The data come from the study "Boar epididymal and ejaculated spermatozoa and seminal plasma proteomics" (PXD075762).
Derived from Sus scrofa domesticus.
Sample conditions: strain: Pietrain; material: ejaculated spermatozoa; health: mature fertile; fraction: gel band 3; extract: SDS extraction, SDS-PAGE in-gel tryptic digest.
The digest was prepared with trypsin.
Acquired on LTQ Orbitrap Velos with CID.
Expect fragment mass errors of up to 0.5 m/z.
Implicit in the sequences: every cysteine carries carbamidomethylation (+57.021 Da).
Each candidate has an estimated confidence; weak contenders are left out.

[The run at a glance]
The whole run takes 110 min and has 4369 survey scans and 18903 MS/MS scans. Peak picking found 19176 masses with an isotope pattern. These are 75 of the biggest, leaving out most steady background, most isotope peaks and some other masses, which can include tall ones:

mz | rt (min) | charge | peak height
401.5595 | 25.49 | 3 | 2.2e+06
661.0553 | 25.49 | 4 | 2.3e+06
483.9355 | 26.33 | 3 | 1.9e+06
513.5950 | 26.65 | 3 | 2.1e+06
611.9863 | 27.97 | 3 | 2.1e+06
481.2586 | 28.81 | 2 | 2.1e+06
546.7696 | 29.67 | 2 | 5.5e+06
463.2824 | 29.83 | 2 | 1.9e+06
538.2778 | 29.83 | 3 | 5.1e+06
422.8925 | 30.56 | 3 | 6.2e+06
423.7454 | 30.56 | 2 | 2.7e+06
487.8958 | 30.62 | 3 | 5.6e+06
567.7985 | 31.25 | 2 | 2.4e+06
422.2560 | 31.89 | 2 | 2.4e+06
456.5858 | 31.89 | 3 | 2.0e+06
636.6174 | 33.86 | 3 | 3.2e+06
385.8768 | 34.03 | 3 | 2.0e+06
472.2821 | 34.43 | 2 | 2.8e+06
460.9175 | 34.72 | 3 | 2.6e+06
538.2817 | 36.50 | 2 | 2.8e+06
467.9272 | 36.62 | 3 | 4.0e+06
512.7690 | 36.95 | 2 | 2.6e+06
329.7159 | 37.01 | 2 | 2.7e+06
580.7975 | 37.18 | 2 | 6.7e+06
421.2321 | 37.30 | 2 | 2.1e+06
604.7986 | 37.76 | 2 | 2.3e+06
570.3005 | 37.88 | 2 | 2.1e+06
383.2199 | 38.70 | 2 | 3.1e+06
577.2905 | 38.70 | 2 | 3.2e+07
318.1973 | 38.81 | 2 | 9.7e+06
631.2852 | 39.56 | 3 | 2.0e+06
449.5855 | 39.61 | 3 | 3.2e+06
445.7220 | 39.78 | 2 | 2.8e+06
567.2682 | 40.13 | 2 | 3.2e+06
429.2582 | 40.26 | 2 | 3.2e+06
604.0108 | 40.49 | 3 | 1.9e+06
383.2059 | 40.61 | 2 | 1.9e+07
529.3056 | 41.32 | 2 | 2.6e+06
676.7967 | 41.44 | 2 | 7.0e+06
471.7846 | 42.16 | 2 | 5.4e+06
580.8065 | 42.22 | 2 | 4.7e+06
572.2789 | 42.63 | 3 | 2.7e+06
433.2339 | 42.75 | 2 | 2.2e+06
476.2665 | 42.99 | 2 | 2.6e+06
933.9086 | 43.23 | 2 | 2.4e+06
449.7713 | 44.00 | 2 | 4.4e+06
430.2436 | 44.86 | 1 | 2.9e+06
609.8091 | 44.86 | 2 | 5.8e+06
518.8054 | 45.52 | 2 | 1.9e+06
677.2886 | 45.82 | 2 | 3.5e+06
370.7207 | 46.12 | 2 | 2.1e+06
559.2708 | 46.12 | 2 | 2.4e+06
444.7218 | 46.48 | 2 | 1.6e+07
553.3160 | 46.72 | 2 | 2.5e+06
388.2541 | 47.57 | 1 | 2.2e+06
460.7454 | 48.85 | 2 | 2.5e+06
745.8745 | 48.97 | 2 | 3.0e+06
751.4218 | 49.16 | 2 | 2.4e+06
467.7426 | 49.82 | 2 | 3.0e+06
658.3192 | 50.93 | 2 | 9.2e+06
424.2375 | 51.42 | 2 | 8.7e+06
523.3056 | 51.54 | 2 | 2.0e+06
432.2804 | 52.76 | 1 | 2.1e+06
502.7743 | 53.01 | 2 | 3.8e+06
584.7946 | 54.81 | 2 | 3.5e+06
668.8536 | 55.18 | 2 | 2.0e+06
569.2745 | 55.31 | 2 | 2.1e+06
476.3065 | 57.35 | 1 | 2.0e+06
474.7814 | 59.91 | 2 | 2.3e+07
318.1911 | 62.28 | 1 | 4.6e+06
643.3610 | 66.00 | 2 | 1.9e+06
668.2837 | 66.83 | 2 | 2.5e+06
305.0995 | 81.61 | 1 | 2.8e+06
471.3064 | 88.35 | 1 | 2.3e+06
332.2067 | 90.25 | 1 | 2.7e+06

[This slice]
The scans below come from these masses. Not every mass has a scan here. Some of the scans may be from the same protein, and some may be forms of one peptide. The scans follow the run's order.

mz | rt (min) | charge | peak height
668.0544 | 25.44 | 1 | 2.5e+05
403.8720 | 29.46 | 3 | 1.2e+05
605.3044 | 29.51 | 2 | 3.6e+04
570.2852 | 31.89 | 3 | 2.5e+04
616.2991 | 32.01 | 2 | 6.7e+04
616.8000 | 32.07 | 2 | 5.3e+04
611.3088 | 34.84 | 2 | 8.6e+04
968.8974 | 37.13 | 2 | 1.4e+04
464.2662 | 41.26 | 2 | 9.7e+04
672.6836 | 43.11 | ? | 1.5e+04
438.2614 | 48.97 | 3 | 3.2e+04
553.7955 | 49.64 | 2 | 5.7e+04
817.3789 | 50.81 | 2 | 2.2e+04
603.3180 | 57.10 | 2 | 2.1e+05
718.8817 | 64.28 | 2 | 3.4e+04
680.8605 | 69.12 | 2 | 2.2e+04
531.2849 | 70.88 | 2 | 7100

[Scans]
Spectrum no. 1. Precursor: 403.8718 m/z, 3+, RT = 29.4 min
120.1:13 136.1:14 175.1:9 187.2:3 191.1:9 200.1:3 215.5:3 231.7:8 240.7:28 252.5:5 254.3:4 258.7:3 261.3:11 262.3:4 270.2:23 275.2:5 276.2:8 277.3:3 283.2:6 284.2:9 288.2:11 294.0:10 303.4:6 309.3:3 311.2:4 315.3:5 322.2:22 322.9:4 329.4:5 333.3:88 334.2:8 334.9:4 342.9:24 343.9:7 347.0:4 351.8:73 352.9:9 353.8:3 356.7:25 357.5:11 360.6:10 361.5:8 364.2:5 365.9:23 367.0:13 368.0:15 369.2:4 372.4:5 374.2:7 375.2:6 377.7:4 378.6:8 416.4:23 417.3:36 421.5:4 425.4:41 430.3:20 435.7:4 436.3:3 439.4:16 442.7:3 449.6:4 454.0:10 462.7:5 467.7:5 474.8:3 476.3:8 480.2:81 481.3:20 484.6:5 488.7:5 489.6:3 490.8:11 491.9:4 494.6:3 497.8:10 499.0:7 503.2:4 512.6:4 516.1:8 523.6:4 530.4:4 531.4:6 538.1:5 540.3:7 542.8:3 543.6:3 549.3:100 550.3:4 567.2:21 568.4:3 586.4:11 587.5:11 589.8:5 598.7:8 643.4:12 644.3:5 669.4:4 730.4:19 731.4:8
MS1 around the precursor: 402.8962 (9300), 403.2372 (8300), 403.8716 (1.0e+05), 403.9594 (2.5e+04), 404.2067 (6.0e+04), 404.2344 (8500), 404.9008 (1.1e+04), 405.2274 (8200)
Peak assignments: 175.1 y1+ | 276.2 y2+ | 333.3 y3+ | 480.2 y4+ | 240.7 y4++ | 643.4 y5+ | 322.2 y5++ | 497.8 y8++ | 284.2 b5++ | 730.4 b6+ | 365.9 b6++ | 439.4 b7++ | 315.3 y3-H2O+ | 356.7 b6-H2O++ | 430.3 b7-H2O++ | 120.1 imm F | 136.1 imm Y | 481.3 y4+ iso1 | 644.3 y5+ iso1 | 731.4 b6+ iso1
ID: SQHTLYFGTR (confidence 0.99)

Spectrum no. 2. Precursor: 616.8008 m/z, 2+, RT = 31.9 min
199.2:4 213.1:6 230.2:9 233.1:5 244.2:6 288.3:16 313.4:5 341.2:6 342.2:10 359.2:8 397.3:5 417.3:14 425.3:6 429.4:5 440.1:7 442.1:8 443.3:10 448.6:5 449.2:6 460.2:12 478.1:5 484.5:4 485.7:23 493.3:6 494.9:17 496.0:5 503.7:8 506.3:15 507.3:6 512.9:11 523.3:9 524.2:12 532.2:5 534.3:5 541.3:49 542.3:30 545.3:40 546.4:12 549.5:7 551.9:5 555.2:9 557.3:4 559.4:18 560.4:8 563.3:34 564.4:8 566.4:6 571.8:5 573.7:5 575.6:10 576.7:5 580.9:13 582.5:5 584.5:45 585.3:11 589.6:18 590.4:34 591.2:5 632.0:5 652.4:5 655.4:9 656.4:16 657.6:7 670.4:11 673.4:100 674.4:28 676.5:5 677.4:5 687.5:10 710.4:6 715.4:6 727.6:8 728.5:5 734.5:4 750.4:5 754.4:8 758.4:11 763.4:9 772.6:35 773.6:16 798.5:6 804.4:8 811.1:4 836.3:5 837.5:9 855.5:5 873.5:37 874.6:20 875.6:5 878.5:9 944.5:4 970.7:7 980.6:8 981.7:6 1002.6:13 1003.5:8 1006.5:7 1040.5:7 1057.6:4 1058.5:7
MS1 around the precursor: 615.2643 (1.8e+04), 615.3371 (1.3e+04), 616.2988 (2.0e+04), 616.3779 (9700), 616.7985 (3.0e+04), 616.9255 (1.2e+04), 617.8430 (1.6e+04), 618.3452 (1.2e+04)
Peak assignments: 288.3 y2+ | 417.3 y3+ | 545.3 y4+ | 673.4 y5+ | 772.6 y6+ | 873.5 y7+ | 1002.6 y8+ | 230.2 b2+ | 359.2 b3+ | 460.2 b4+ | 559.4 b5+ | 944.5 b8+ | 1057.6 b9+ | 655.4 y5-H2O+ | 656.4 y5-NH3+ | 855.5 y7-H2O+ | 213.1 b2-NH3+ | 341.2 b3-H2O+ | 342.2 b3-NH3+ | 443.3 b4-NH3+ | 541.3 b5-H2O+ | 798.5 b7-NH3+ | 1040.5 b9-NH3+ | 546.4 y4+ iso1 | 560.4 b5+ iso1 | 657.6 y5-NH3+ iso1 | 674.4 y5+ iso1 | 773.6 y6+ iso1 | 874.6 y7+ iso1 | 1003.5 y8+ iso1
ID: DNETVQQELR via the M+1 peak (confidence 0.99)

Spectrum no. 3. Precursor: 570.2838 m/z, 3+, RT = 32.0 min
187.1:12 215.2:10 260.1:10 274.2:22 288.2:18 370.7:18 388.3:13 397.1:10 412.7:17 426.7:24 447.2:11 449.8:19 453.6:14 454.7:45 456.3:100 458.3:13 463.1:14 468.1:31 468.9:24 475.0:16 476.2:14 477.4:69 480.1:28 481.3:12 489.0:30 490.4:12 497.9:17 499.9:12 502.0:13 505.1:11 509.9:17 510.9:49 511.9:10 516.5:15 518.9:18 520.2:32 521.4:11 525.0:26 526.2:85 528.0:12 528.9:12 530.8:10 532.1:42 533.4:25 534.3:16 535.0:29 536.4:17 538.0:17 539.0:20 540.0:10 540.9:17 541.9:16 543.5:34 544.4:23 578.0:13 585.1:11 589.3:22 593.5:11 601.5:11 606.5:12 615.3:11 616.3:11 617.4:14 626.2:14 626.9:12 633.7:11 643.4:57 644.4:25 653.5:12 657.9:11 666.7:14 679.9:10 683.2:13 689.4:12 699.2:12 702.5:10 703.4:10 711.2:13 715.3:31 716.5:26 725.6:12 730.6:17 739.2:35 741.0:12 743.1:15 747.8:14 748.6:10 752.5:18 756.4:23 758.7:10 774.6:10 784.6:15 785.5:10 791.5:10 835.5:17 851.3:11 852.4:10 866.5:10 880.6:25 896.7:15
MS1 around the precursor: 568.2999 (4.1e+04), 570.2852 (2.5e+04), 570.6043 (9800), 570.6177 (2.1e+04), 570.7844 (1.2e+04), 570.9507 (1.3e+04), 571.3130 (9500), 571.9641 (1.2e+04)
Compared with scan 1, this peptide measures about 499.24 Da heavier. The peaks in common include that scan's y4+, y5+ and y8++. Moved by the same mass, divided by the ion's charge: scan 1's b6++ to 615.3 (b10++ here).
Peak assignments: 480.1 y4+ | 643.4 y5+ | 756.4 y6+ | 497.9 y8++ | 456.3 y11+++ | 747.8 y12++ | 532.1 y13+++ | 215.2 b2+ | 715.3 b6+ | 426.7 b7++ | 477.4 b8++ | 615.3 b10++ | 187.1 a2+ | 644.4 y5+ iso1
ID: DVERSQHTLYFGTR (confidence 0.99)

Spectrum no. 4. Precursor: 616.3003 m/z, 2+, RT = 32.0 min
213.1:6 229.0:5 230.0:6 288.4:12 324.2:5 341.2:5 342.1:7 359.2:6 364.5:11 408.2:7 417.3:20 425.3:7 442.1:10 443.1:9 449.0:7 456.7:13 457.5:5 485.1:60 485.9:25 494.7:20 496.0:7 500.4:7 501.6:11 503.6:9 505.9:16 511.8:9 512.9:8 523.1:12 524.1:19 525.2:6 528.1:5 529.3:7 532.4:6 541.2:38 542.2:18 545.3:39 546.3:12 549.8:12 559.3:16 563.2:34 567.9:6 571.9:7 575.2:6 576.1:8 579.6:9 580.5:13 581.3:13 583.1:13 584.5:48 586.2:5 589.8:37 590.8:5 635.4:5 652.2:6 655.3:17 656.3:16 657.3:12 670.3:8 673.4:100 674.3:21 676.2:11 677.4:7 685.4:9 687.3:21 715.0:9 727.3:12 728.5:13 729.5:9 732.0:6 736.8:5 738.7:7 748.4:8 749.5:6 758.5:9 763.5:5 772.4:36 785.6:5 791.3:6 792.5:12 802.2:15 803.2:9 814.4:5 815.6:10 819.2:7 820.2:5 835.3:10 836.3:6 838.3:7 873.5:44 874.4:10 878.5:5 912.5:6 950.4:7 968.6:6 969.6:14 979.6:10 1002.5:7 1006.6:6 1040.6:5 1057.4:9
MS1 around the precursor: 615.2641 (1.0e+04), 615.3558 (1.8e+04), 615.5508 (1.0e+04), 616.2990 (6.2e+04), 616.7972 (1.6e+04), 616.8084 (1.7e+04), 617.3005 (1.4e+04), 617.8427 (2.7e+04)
Peak assignments: 417.3 y3+ | 545.3 y4+ | 673.4 y5+ | 772.4 y6+ | 873.5 y7+ | 1002.5 y8+ | 230.0 b2+ | 359.2 b3+ | 559.3 b5+ | 687.3 b6+ | 1057.4 b9+ | 655.3 y5-H2O+ | 213.1 b2-NH3+ | 341.2 b3-H2O+ | 342.1 b3-NH3+ | 442.1 b4-H2O+ | 541.2 b5-H2O+ | 670.3 b6-NH3+ | 546.3 y4+ iso1 | 674.3 y5+ iso1 | 874.4 y7+ iso1
ID: DNETVQQELR (confidence 0.99)

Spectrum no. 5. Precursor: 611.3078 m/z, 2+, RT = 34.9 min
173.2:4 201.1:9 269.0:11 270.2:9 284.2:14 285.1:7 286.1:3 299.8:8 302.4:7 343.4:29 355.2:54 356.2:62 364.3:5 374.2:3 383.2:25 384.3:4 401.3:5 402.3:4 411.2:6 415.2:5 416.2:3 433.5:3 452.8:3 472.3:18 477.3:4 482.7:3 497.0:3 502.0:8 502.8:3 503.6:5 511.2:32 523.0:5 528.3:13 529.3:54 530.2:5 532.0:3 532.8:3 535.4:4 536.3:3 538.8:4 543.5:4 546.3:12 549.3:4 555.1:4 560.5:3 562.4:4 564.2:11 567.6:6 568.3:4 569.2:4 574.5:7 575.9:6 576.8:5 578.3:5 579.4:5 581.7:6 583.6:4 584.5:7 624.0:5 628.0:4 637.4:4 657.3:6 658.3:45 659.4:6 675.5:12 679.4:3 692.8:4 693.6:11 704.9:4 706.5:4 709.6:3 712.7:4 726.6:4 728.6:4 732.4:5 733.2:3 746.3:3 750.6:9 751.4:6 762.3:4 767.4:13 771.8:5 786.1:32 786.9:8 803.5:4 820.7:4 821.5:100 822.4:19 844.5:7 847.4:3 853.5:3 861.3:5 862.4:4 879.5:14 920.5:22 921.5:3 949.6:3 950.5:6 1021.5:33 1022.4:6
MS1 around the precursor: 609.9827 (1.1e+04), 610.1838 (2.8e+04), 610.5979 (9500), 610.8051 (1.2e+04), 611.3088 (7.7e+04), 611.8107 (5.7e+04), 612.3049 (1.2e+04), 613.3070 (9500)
Peak assignments: 343.4 y3+ | 472.3 y4+ | 529.3 y5+ | 658.3 y6+ | 821.5 y7+ | 920.5 y8+ | 1021.5 y9+ | 511.2 y9++ | 201.1 b2+ | 401.3 b4+ | 879.5 b8+ | 803.5 y7-H2O+ | 284.2 b3-H2O+ | 383.2 b4-H2O+ | 546.3 b5-H2O+ | 675.5 b6-H2O+ | 732.4 b7-H2O+ | 173.2 a2+ | 384.3 b4-H2O+ iso1 | 530.2 y5+ iso1 | 659.4 y6+ iso1 | 733.2 b7-H2O+ iso1 | 822.4 y7+ iso1 | 921.5 y8+ iso1 | 1022.4 y9+ iso1
ID: SITVYEGEPAR (confidence 0.99)

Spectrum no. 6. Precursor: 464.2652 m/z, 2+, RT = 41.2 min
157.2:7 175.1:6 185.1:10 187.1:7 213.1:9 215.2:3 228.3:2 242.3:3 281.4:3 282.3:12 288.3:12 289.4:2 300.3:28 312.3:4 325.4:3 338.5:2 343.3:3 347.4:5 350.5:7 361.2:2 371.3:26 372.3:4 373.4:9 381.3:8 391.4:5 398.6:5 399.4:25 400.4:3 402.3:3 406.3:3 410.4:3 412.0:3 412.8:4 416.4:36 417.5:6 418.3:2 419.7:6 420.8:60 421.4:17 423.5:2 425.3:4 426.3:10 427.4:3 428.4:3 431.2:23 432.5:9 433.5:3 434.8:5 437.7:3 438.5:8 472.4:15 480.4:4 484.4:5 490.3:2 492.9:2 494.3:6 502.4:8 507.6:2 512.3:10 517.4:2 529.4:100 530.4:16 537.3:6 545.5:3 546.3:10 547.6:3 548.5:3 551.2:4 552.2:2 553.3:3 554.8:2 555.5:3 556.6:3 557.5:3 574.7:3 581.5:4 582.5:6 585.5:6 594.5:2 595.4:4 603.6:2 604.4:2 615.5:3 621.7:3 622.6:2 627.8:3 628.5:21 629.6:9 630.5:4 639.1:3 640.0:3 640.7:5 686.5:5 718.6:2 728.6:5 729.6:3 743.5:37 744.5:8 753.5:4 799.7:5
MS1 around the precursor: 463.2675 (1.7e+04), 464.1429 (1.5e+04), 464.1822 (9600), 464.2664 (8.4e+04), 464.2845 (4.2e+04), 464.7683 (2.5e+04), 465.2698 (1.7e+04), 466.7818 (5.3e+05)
Peak assignments: 288.3 y2+ | 416.4 y3+ | 529.4 y4+ | 628.5 y5+ | 743.5 y6+ | 420.8 y7++ | 185.1 b2+ | 300.3 b3+ | 512.3 b5+ | 753.5 b7+ | 282.3 b3-H2O+ | 381.3 b4-H2O+ | 494.3 b5-H2O+ | 371.3 a4+ | 399.4 b4+ or y3-NH3+ | 417.5 y3+ iso1 | 530.4 y4+ iso1 | 629.6 y5+ iso1 | 744.5 y6+ iso1
ID: SPDVLQIR (confidence 0.99)

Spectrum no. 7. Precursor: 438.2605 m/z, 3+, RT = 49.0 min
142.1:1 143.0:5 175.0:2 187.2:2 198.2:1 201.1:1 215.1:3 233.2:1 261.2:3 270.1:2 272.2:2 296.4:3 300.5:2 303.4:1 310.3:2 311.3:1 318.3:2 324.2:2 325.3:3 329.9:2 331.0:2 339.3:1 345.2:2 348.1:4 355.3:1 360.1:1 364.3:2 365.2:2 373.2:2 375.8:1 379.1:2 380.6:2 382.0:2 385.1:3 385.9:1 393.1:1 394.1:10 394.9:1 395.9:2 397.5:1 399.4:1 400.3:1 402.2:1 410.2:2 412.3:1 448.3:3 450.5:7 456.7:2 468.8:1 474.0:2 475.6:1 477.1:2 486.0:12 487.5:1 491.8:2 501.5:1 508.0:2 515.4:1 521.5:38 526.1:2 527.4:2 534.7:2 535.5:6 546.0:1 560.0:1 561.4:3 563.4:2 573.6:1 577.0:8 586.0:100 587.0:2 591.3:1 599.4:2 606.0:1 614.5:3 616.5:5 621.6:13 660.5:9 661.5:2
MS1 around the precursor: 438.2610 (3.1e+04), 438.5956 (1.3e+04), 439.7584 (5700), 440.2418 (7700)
Peak assignments: 394.1 y6++ | 450.5 y7++ | 486.0 y8++ | 521.5 y9++ | 586.0 y10++ | 621.6 y11++ | 143.0 b2+ | 272.2 b3+ | 577.0 y10-H2O++
ID: AAEAALQTLLRR (confidence 0.99)

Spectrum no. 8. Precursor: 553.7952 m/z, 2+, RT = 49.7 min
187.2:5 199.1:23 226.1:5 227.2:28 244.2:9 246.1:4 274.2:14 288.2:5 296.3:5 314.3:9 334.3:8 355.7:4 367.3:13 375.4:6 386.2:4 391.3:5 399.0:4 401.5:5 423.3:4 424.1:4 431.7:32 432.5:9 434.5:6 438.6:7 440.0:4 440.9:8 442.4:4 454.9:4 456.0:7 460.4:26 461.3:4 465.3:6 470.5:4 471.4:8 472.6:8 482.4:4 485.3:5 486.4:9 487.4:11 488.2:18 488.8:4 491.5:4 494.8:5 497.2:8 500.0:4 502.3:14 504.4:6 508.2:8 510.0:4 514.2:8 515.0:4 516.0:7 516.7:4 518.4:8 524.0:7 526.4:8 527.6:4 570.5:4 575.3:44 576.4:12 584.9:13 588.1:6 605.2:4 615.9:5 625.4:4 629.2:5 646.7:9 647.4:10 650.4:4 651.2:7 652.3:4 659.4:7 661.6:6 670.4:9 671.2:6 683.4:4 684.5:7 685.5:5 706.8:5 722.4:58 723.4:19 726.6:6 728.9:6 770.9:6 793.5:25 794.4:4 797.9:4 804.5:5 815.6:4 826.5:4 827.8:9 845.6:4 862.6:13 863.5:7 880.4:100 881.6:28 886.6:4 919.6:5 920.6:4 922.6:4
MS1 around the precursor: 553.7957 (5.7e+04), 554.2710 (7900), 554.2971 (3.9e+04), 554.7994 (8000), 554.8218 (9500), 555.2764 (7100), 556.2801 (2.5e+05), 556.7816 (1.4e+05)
Peak assignments: 274.2 y2+ | 460.4 y4+ | 575.3 y5+ | 722.4 y6+ | 793.5 y7+ | 880.4 y8+ | 440.9 y8++ | 227.2 b2+ | 314.3 b3+ | 647.4 b6+ | 386.2 y3-NH3+ | 431.7 y8-H2O++ | 367.3 b4-H2O+ | 199.1 a2+ | 461.3 y4+ iso1 | 576.4 y5+ iso1 | 723.4 y6+ iso1 | 794.4 y7+ iso1 | 881.6 y8+ iso1
ID: LLSAFDGEVR (confidence 0.99)

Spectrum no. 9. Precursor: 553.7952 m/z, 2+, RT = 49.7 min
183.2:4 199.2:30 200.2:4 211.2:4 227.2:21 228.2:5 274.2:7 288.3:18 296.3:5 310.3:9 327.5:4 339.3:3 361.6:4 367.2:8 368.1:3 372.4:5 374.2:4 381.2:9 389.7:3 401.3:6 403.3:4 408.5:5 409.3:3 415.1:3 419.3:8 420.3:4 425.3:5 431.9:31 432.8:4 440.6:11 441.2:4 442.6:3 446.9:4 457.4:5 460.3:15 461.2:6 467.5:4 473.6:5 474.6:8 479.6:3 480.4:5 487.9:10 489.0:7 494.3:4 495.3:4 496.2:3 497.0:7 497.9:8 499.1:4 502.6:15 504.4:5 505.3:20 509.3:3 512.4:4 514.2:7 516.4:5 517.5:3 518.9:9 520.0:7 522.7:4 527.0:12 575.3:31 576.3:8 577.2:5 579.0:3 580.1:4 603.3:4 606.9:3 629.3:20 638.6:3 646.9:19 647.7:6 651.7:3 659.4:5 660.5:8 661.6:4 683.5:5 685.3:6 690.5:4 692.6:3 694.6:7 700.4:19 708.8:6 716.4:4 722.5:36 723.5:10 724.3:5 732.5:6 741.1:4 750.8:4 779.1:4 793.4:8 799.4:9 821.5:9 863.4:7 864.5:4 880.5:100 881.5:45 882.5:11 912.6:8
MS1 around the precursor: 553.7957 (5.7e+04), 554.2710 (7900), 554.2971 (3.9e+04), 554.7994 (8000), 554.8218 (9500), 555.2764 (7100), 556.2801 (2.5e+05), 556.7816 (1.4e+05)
The same precursor as scan 8 and at about the same time. Recurring here: that scan's b2+, y2+, y4+, y5+, y6+, y7+ and y8+.
Peak assignments: 274.2 y2+ | 403.3 y3+ | 460.3 y4+ | 575.3 y5+ | 288.3 y5++ | 722.5 y6+ | 793.4 y7+ | 880.5 y8+ | 227.2 b2+ | 863.4 y8-NH3+ | 431.9 y8-H2O++ | 296.3 b3-H2O+ | 367.2 b4-H2O+ | 629.3 b6-H2O+ | 199.2 a2+ | 461.2 y4+ iso1 | 576.3 y5+ iso1 | 723.5 y6+ iso1 | 864.5 y8-NH3+ iso1 | 881.5 y8+ iso1
ID: LLSAFDGEVR (confidence 0.99)

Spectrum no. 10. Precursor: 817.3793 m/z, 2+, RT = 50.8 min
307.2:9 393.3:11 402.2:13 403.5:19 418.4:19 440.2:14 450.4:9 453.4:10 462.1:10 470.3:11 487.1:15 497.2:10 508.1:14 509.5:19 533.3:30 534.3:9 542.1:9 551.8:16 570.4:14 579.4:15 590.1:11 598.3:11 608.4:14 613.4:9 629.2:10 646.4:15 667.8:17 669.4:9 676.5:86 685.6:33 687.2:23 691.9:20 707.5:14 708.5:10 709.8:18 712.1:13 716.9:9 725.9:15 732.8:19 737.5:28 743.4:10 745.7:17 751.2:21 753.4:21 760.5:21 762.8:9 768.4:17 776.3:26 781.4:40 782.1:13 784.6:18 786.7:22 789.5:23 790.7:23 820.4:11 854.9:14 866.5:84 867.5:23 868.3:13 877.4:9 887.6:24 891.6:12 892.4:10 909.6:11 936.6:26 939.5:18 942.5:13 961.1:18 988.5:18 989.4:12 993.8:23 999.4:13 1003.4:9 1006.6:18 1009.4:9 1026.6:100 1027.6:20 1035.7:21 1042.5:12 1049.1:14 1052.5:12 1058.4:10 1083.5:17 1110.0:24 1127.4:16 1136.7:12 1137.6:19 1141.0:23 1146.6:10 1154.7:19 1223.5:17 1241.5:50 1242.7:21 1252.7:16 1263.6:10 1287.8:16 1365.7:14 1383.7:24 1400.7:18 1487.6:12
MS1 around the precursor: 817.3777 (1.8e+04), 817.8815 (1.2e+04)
Peak assignments: 418.4 y4+ | 533.3 y5+ | 646.4 y6+ | 866.5 y8+ | 1026.6 y9+ | 1154.7 y10+ | 1241.5 y11+ | 685.6 y12++ | 393.3 b3+ | 608.4 b5+ | 768.4 b6+ | 988.5 b8+ | 1400.7 b12+ | 1487.6 b13+ | 676.5 y12-H2O++ | 462.1 b4-H2O+ | 751.2 b6-NH3+ | 1083.5 b9-H2O+ | 534.3 y5+ iso1 | 867.5 y8+ iso1 | 989.4 b8+ iso1 | 1027.6 y9+ iso1 | 1242.7 y11+ iso1
ID: TYQSQCGYLDALSK (confidence 0.99)

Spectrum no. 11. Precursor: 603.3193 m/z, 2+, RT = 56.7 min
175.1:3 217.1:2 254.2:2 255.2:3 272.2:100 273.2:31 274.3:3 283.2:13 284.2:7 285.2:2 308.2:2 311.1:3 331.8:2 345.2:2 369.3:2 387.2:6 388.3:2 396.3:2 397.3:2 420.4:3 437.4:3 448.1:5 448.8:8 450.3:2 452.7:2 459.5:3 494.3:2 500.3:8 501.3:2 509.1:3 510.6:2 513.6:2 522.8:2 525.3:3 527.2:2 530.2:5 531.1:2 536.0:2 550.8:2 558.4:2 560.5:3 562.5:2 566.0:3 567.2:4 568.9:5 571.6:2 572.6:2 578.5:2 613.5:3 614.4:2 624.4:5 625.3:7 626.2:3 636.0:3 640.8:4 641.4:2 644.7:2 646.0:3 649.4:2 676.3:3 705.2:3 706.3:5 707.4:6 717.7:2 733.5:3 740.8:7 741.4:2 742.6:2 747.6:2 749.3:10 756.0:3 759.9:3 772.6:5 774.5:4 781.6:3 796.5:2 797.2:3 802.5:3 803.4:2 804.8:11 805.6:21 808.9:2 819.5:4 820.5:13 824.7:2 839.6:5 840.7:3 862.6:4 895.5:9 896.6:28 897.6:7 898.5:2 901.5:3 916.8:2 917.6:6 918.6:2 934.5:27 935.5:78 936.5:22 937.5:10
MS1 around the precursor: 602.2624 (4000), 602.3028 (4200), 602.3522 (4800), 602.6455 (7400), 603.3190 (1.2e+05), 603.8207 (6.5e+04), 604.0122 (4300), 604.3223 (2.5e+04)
Peak assignments: 175.1 y1+ | 272.2 y2+ | 387.2 y3+ | 500.3 y4+ | 613.5 y5+ | 895.5 y8+ | 311.1 b2+ | 819.5 b7+ | 934.5 b8+ | 255.2 y2-NH3+ | 820.5 y7-H2O+ | 802.5 b7-NH3+ | 283.2 a2+ | 501.3 y4+ iso1
ID: FYGPQLIDPR (confidence 0.99)

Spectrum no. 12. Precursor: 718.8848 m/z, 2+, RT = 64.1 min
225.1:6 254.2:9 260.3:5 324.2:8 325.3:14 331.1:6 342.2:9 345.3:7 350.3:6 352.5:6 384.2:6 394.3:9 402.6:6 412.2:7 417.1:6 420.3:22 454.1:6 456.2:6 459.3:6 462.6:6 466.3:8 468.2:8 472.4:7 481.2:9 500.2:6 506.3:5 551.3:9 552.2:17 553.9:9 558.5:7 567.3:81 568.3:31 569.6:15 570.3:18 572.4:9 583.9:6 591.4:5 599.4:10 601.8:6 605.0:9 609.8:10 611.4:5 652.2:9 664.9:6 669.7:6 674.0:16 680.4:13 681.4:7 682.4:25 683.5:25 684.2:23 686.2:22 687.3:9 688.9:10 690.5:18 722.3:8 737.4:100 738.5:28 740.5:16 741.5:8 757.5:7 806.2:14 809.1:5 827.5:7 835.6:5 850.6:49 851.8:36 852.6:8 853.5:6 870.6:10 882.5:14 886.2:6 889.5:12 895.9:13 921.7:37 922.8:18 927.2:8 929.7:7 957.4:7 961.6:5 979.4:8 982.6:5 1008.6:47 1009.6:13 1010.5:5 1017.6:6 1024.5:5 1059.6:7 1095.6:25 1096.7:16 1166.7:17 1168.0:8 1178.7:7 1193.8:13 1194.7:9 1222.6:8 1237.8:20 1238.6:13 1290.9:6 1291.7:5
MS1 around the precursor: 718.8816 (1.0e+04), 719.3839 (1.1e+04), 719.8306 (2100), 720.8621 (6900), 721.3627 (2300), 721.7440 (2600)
Peak assignments: 260.3 y2+ | 420.3 y3+ | 567.3 y4+ | 680.4 y5+ | 737.4 y6+ | 850.6 y7+ | 921.7 y8+ | 1008.6 y9+ | 1095.6 y10+ | 1166.7 y11+ | 583.9 y11++ | 1237.8 y12+ | 342.2 b4+ | 757.5 b9+ | 870.6 b10+ | 1017.6 b11+ | 254.2 b3-NH3+ | 324.2 b4-H2O+ | 325.3 b4-NH3+ | 412.2 b5-NH3+ | 570.3 b7-NH3+ | 682.4 b8-H2O+ | 683.5 b8-NH3+ | 740.5 b9-NH3+ | 568.3 y4+ iso1 | 681.4 y5+ iso1 | 738.5 y6+ iso1 | 741.5 b9-NH3+ iso1 | 922.8 y8+ iso1 | 1009.6 y9+ iso1 | 1096.7 y10+ iso1 | 1238.6 y12+ iso1
ID: QAAASSAIGLFCIK (confidence 0.99)

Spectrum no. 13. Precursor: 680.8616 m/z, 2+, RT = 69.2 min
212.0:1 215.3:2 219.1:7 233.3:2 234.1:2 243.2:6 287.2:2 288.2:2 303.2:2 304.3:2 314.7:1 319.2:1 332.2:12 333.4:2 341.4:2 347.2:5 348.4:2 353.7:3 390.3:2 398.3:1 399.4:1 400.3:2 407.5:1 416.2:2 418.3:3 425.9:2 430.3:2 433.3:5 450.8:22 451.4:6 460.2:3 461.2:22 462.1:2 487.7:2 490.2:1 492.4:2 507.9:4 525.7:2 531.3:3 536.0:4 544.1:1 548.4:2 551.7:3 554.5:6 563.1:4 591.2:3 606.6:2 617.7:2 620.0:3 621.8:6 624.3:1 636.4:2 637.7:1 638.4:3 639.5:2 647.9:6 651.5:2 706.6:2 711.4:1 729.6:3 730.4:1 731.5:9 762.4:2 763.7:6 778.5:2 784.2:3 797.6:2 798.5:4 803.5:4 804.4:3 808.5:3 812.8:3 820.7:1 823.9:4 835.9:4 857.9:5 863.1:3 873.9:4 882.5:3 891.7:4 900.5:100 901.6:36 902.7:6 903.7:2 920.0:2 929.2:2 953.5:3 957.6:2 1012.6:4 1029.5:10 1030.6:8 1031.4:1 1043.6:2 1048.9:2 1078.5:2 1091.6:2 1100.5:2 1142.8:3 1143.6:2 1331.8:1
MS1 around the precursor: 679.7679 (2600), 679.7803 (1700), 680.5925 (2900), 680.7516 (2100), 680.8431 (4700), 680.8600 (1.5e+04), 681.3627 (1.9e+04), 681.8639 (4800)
Peak assignments: 347.2 y3+ | 353.7 y6++ | 803.5 y7+ | 900.5 y8+ | 450.8 y8++ | 1029.5 y9+ | 1142.8 y10+ | 219.1 b2+ | 332.2 b3+ | 461.2 b4+ | 591.2 y5-H2O+ | 882.5 y8-H2O+ | 1012.6 y9-NH3+ | 433.3 a4+ | 462.1 b4+ iso1 | 901.6 y8+ iso1 | 1030.6 y9+ iso1 | 1143.6 y10+ iso1
ID: AFIEPPPFDLSK (confidence 0.99)

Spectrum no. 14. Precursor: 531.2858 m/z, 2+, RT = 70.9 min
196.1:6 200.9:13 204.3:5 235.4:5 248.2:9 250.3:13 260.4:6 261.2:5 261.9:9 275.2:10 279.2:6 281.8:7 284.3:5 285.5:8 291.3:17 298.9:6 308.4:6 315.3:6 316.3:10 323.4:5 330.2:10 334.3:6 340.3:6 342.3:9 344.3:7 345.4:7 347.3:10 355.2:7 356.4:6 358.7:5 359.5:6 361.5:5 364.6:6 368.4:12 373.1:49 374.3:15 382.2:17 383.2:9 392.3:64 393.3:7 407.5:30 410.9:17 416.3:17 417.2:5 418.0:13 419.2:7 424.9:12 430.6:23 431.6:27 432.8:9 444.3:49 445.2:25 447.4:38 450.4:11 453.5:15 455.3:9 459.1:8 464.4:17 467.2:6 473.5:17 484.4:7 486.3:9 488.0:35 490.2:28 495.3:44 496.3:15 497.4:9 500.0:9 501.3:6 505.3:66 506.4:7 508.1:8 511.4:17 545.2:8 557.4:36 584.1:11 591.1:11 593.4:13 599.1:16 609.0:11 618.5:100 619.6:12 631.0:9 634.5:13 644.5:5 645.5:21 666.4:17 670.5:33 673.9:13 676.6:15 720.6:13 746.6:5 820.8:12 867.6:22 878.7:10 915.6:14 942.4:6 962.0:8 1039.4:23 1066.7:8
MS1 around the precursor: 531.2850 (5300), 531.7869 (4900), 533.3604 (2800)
Peak assignments: 204.3 y2+ | 291.3 y3+ | 392.3 y4+ | 505.3 y5+ | 618.5 y6+ | 746.6 y8+ | 447.4 y9++ | 316.3 b3+ | 373.1 b4+ | 444.3 b5+ | 557.4 b6+ | 670.5 b7+ | 915.6 b10+ | 355.2 b4-H2O+ | 416.3 a5+ | 393.3 y4+ iso1 | 506.4 y5+ iso1 | 619.6 y6+ iso1
ID: (pyro)-QGFGALITSGK (confidence 0.99)

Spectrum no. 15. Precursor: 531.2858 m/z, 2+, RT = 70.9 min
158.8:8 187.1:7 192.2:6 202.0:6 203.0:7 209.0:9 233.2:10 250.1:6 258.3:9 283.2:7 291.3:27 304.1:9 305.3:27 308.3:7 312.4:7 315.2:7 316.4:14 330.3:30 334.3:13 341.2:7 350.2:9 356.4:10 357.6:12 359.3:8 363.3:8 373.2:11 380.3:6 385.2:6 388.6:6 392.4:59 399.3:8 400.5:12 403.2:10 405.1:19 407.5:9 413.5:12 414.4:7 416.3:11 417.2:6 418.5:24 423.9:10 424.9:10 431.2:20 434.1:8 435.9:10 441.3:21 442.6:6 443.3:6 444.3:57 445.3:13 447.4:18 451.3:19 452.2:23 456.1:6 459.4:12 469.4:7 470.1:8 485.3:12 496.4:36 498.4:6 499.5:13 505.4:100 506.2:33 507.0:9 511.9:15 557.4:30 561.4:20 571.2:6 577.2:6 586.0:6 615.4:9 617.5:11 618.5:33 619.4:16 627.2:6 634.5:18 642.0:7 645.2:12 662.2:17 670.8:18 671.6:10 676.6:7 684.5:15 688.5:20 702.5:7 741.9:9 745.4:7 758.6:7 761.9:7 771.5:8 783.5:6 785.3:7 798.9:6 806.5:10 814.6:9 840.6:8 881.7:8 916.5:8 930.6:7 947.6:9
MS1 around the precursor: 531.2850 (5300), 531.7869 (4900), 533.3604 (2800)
The same precursor as scan 14 and at about the same time. Recurring here: scan 14's b4+, b5+, b6+, y3+, y4+, y5+, y6+ and y9++.
Peak assignments: 291.3 y3+ | 392.4 y4+ | 505.4 y5+ | 618.5 y6+ | 447.4 y9++ | 316.4 b3+ | 373.2 b4+ | 444.3 b5+ | 557.4 b6+ | 771.5 b8+ | 840.6 b9-H2O+ | 445.3 b5+ iso1 | 619.4 y6+ iso1
ID: (pyro)-QGFGALITSGK (confidence 0.95)

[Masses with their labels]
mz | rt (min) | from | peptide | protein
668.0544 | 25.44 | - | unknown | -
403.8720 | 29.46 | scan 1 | SQHTLYFGTR | Angiotensin-converting enzyme (A0A5G2RC85)
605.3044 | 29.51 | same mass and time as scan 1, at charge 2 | SQHTLYFGTR | Angiotensin-converting enzyme (A0A5G2RC85)
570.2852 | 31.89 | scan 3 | DVERSQHTLYFGTR | Angiotensin-converting enzyme (A0A5G2RC85)
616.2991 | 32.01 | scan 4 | DNETVQQELR | Phospholipid-transporting ATPase (A0A8W4FL07)
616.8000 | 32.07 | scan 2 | DNETVQQELR via the M+1 peak | Phospholipid-transporting ATPase (A0A8W4FL07)
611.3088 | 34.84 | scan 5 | SITVYEGEPAR | Titin (A0A480SN35)
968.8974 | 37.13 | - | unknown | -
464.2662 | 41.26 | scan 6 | SPDVLQIR | Sperm associated antigen 17 (A0A8D0RHA5)
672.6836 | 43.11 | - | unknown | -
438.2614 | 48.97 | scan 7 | AAEAALQTLLRR | MROH2B
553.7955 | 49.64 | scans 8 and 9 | LLSAFDGEVR | Phospholipid-transporting ATPase (A0A8W4FL07)
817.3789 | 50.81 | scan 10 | TYQSQCGYLDALSK | Sperm associated antigen 17 (A0A8D0RHA5)
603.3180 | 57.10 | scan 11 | FYGPQLIDPR | Angiotensin-converting enzyme (A0A5G2RC85)
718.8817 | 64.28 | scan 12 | QAAASSAIGLFCIK | MROH2B
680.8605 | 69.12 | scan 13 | AFIEPPPFDLSK | Dynein axonemal heavy chain 7 (A0A4X1VG08)
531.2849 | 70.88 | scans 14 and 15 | (pyro)-QGFGALITSGK | Phospholipid-transporting ATPase (A0A8W4FL07)

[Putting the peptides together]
- Scans 1, 3 and 11: 3 peptides of Angiotensin-converting enzyme (LOC100515049, A0A5G2RC85). These scans cover residues 88-101 and 261-270 of its 754 residues.
- Scans 2, 4, 8, 9, 14 and 15: 3 peptides of Phospholipid-transporting ATPase (LOC100156421, A0A8W4FL07). These scans cover residues 199-208, 713-722 and 1149-1159 of its 1209 residues.
- Scans 6 and 10: 2 peptides of Sperm associated antigen 17 (A0A8D0RHA5). These scans cover residues 1674-1681 and 1834-1847 of its 2138 residues.
- Scans 7 and 12: 2 peptides of Maestro heat like repeat family member 2B (MROH2B, A0A8D1GKI3). These scans cover residues 948-961 and 1567-1578 of its 1586 residues.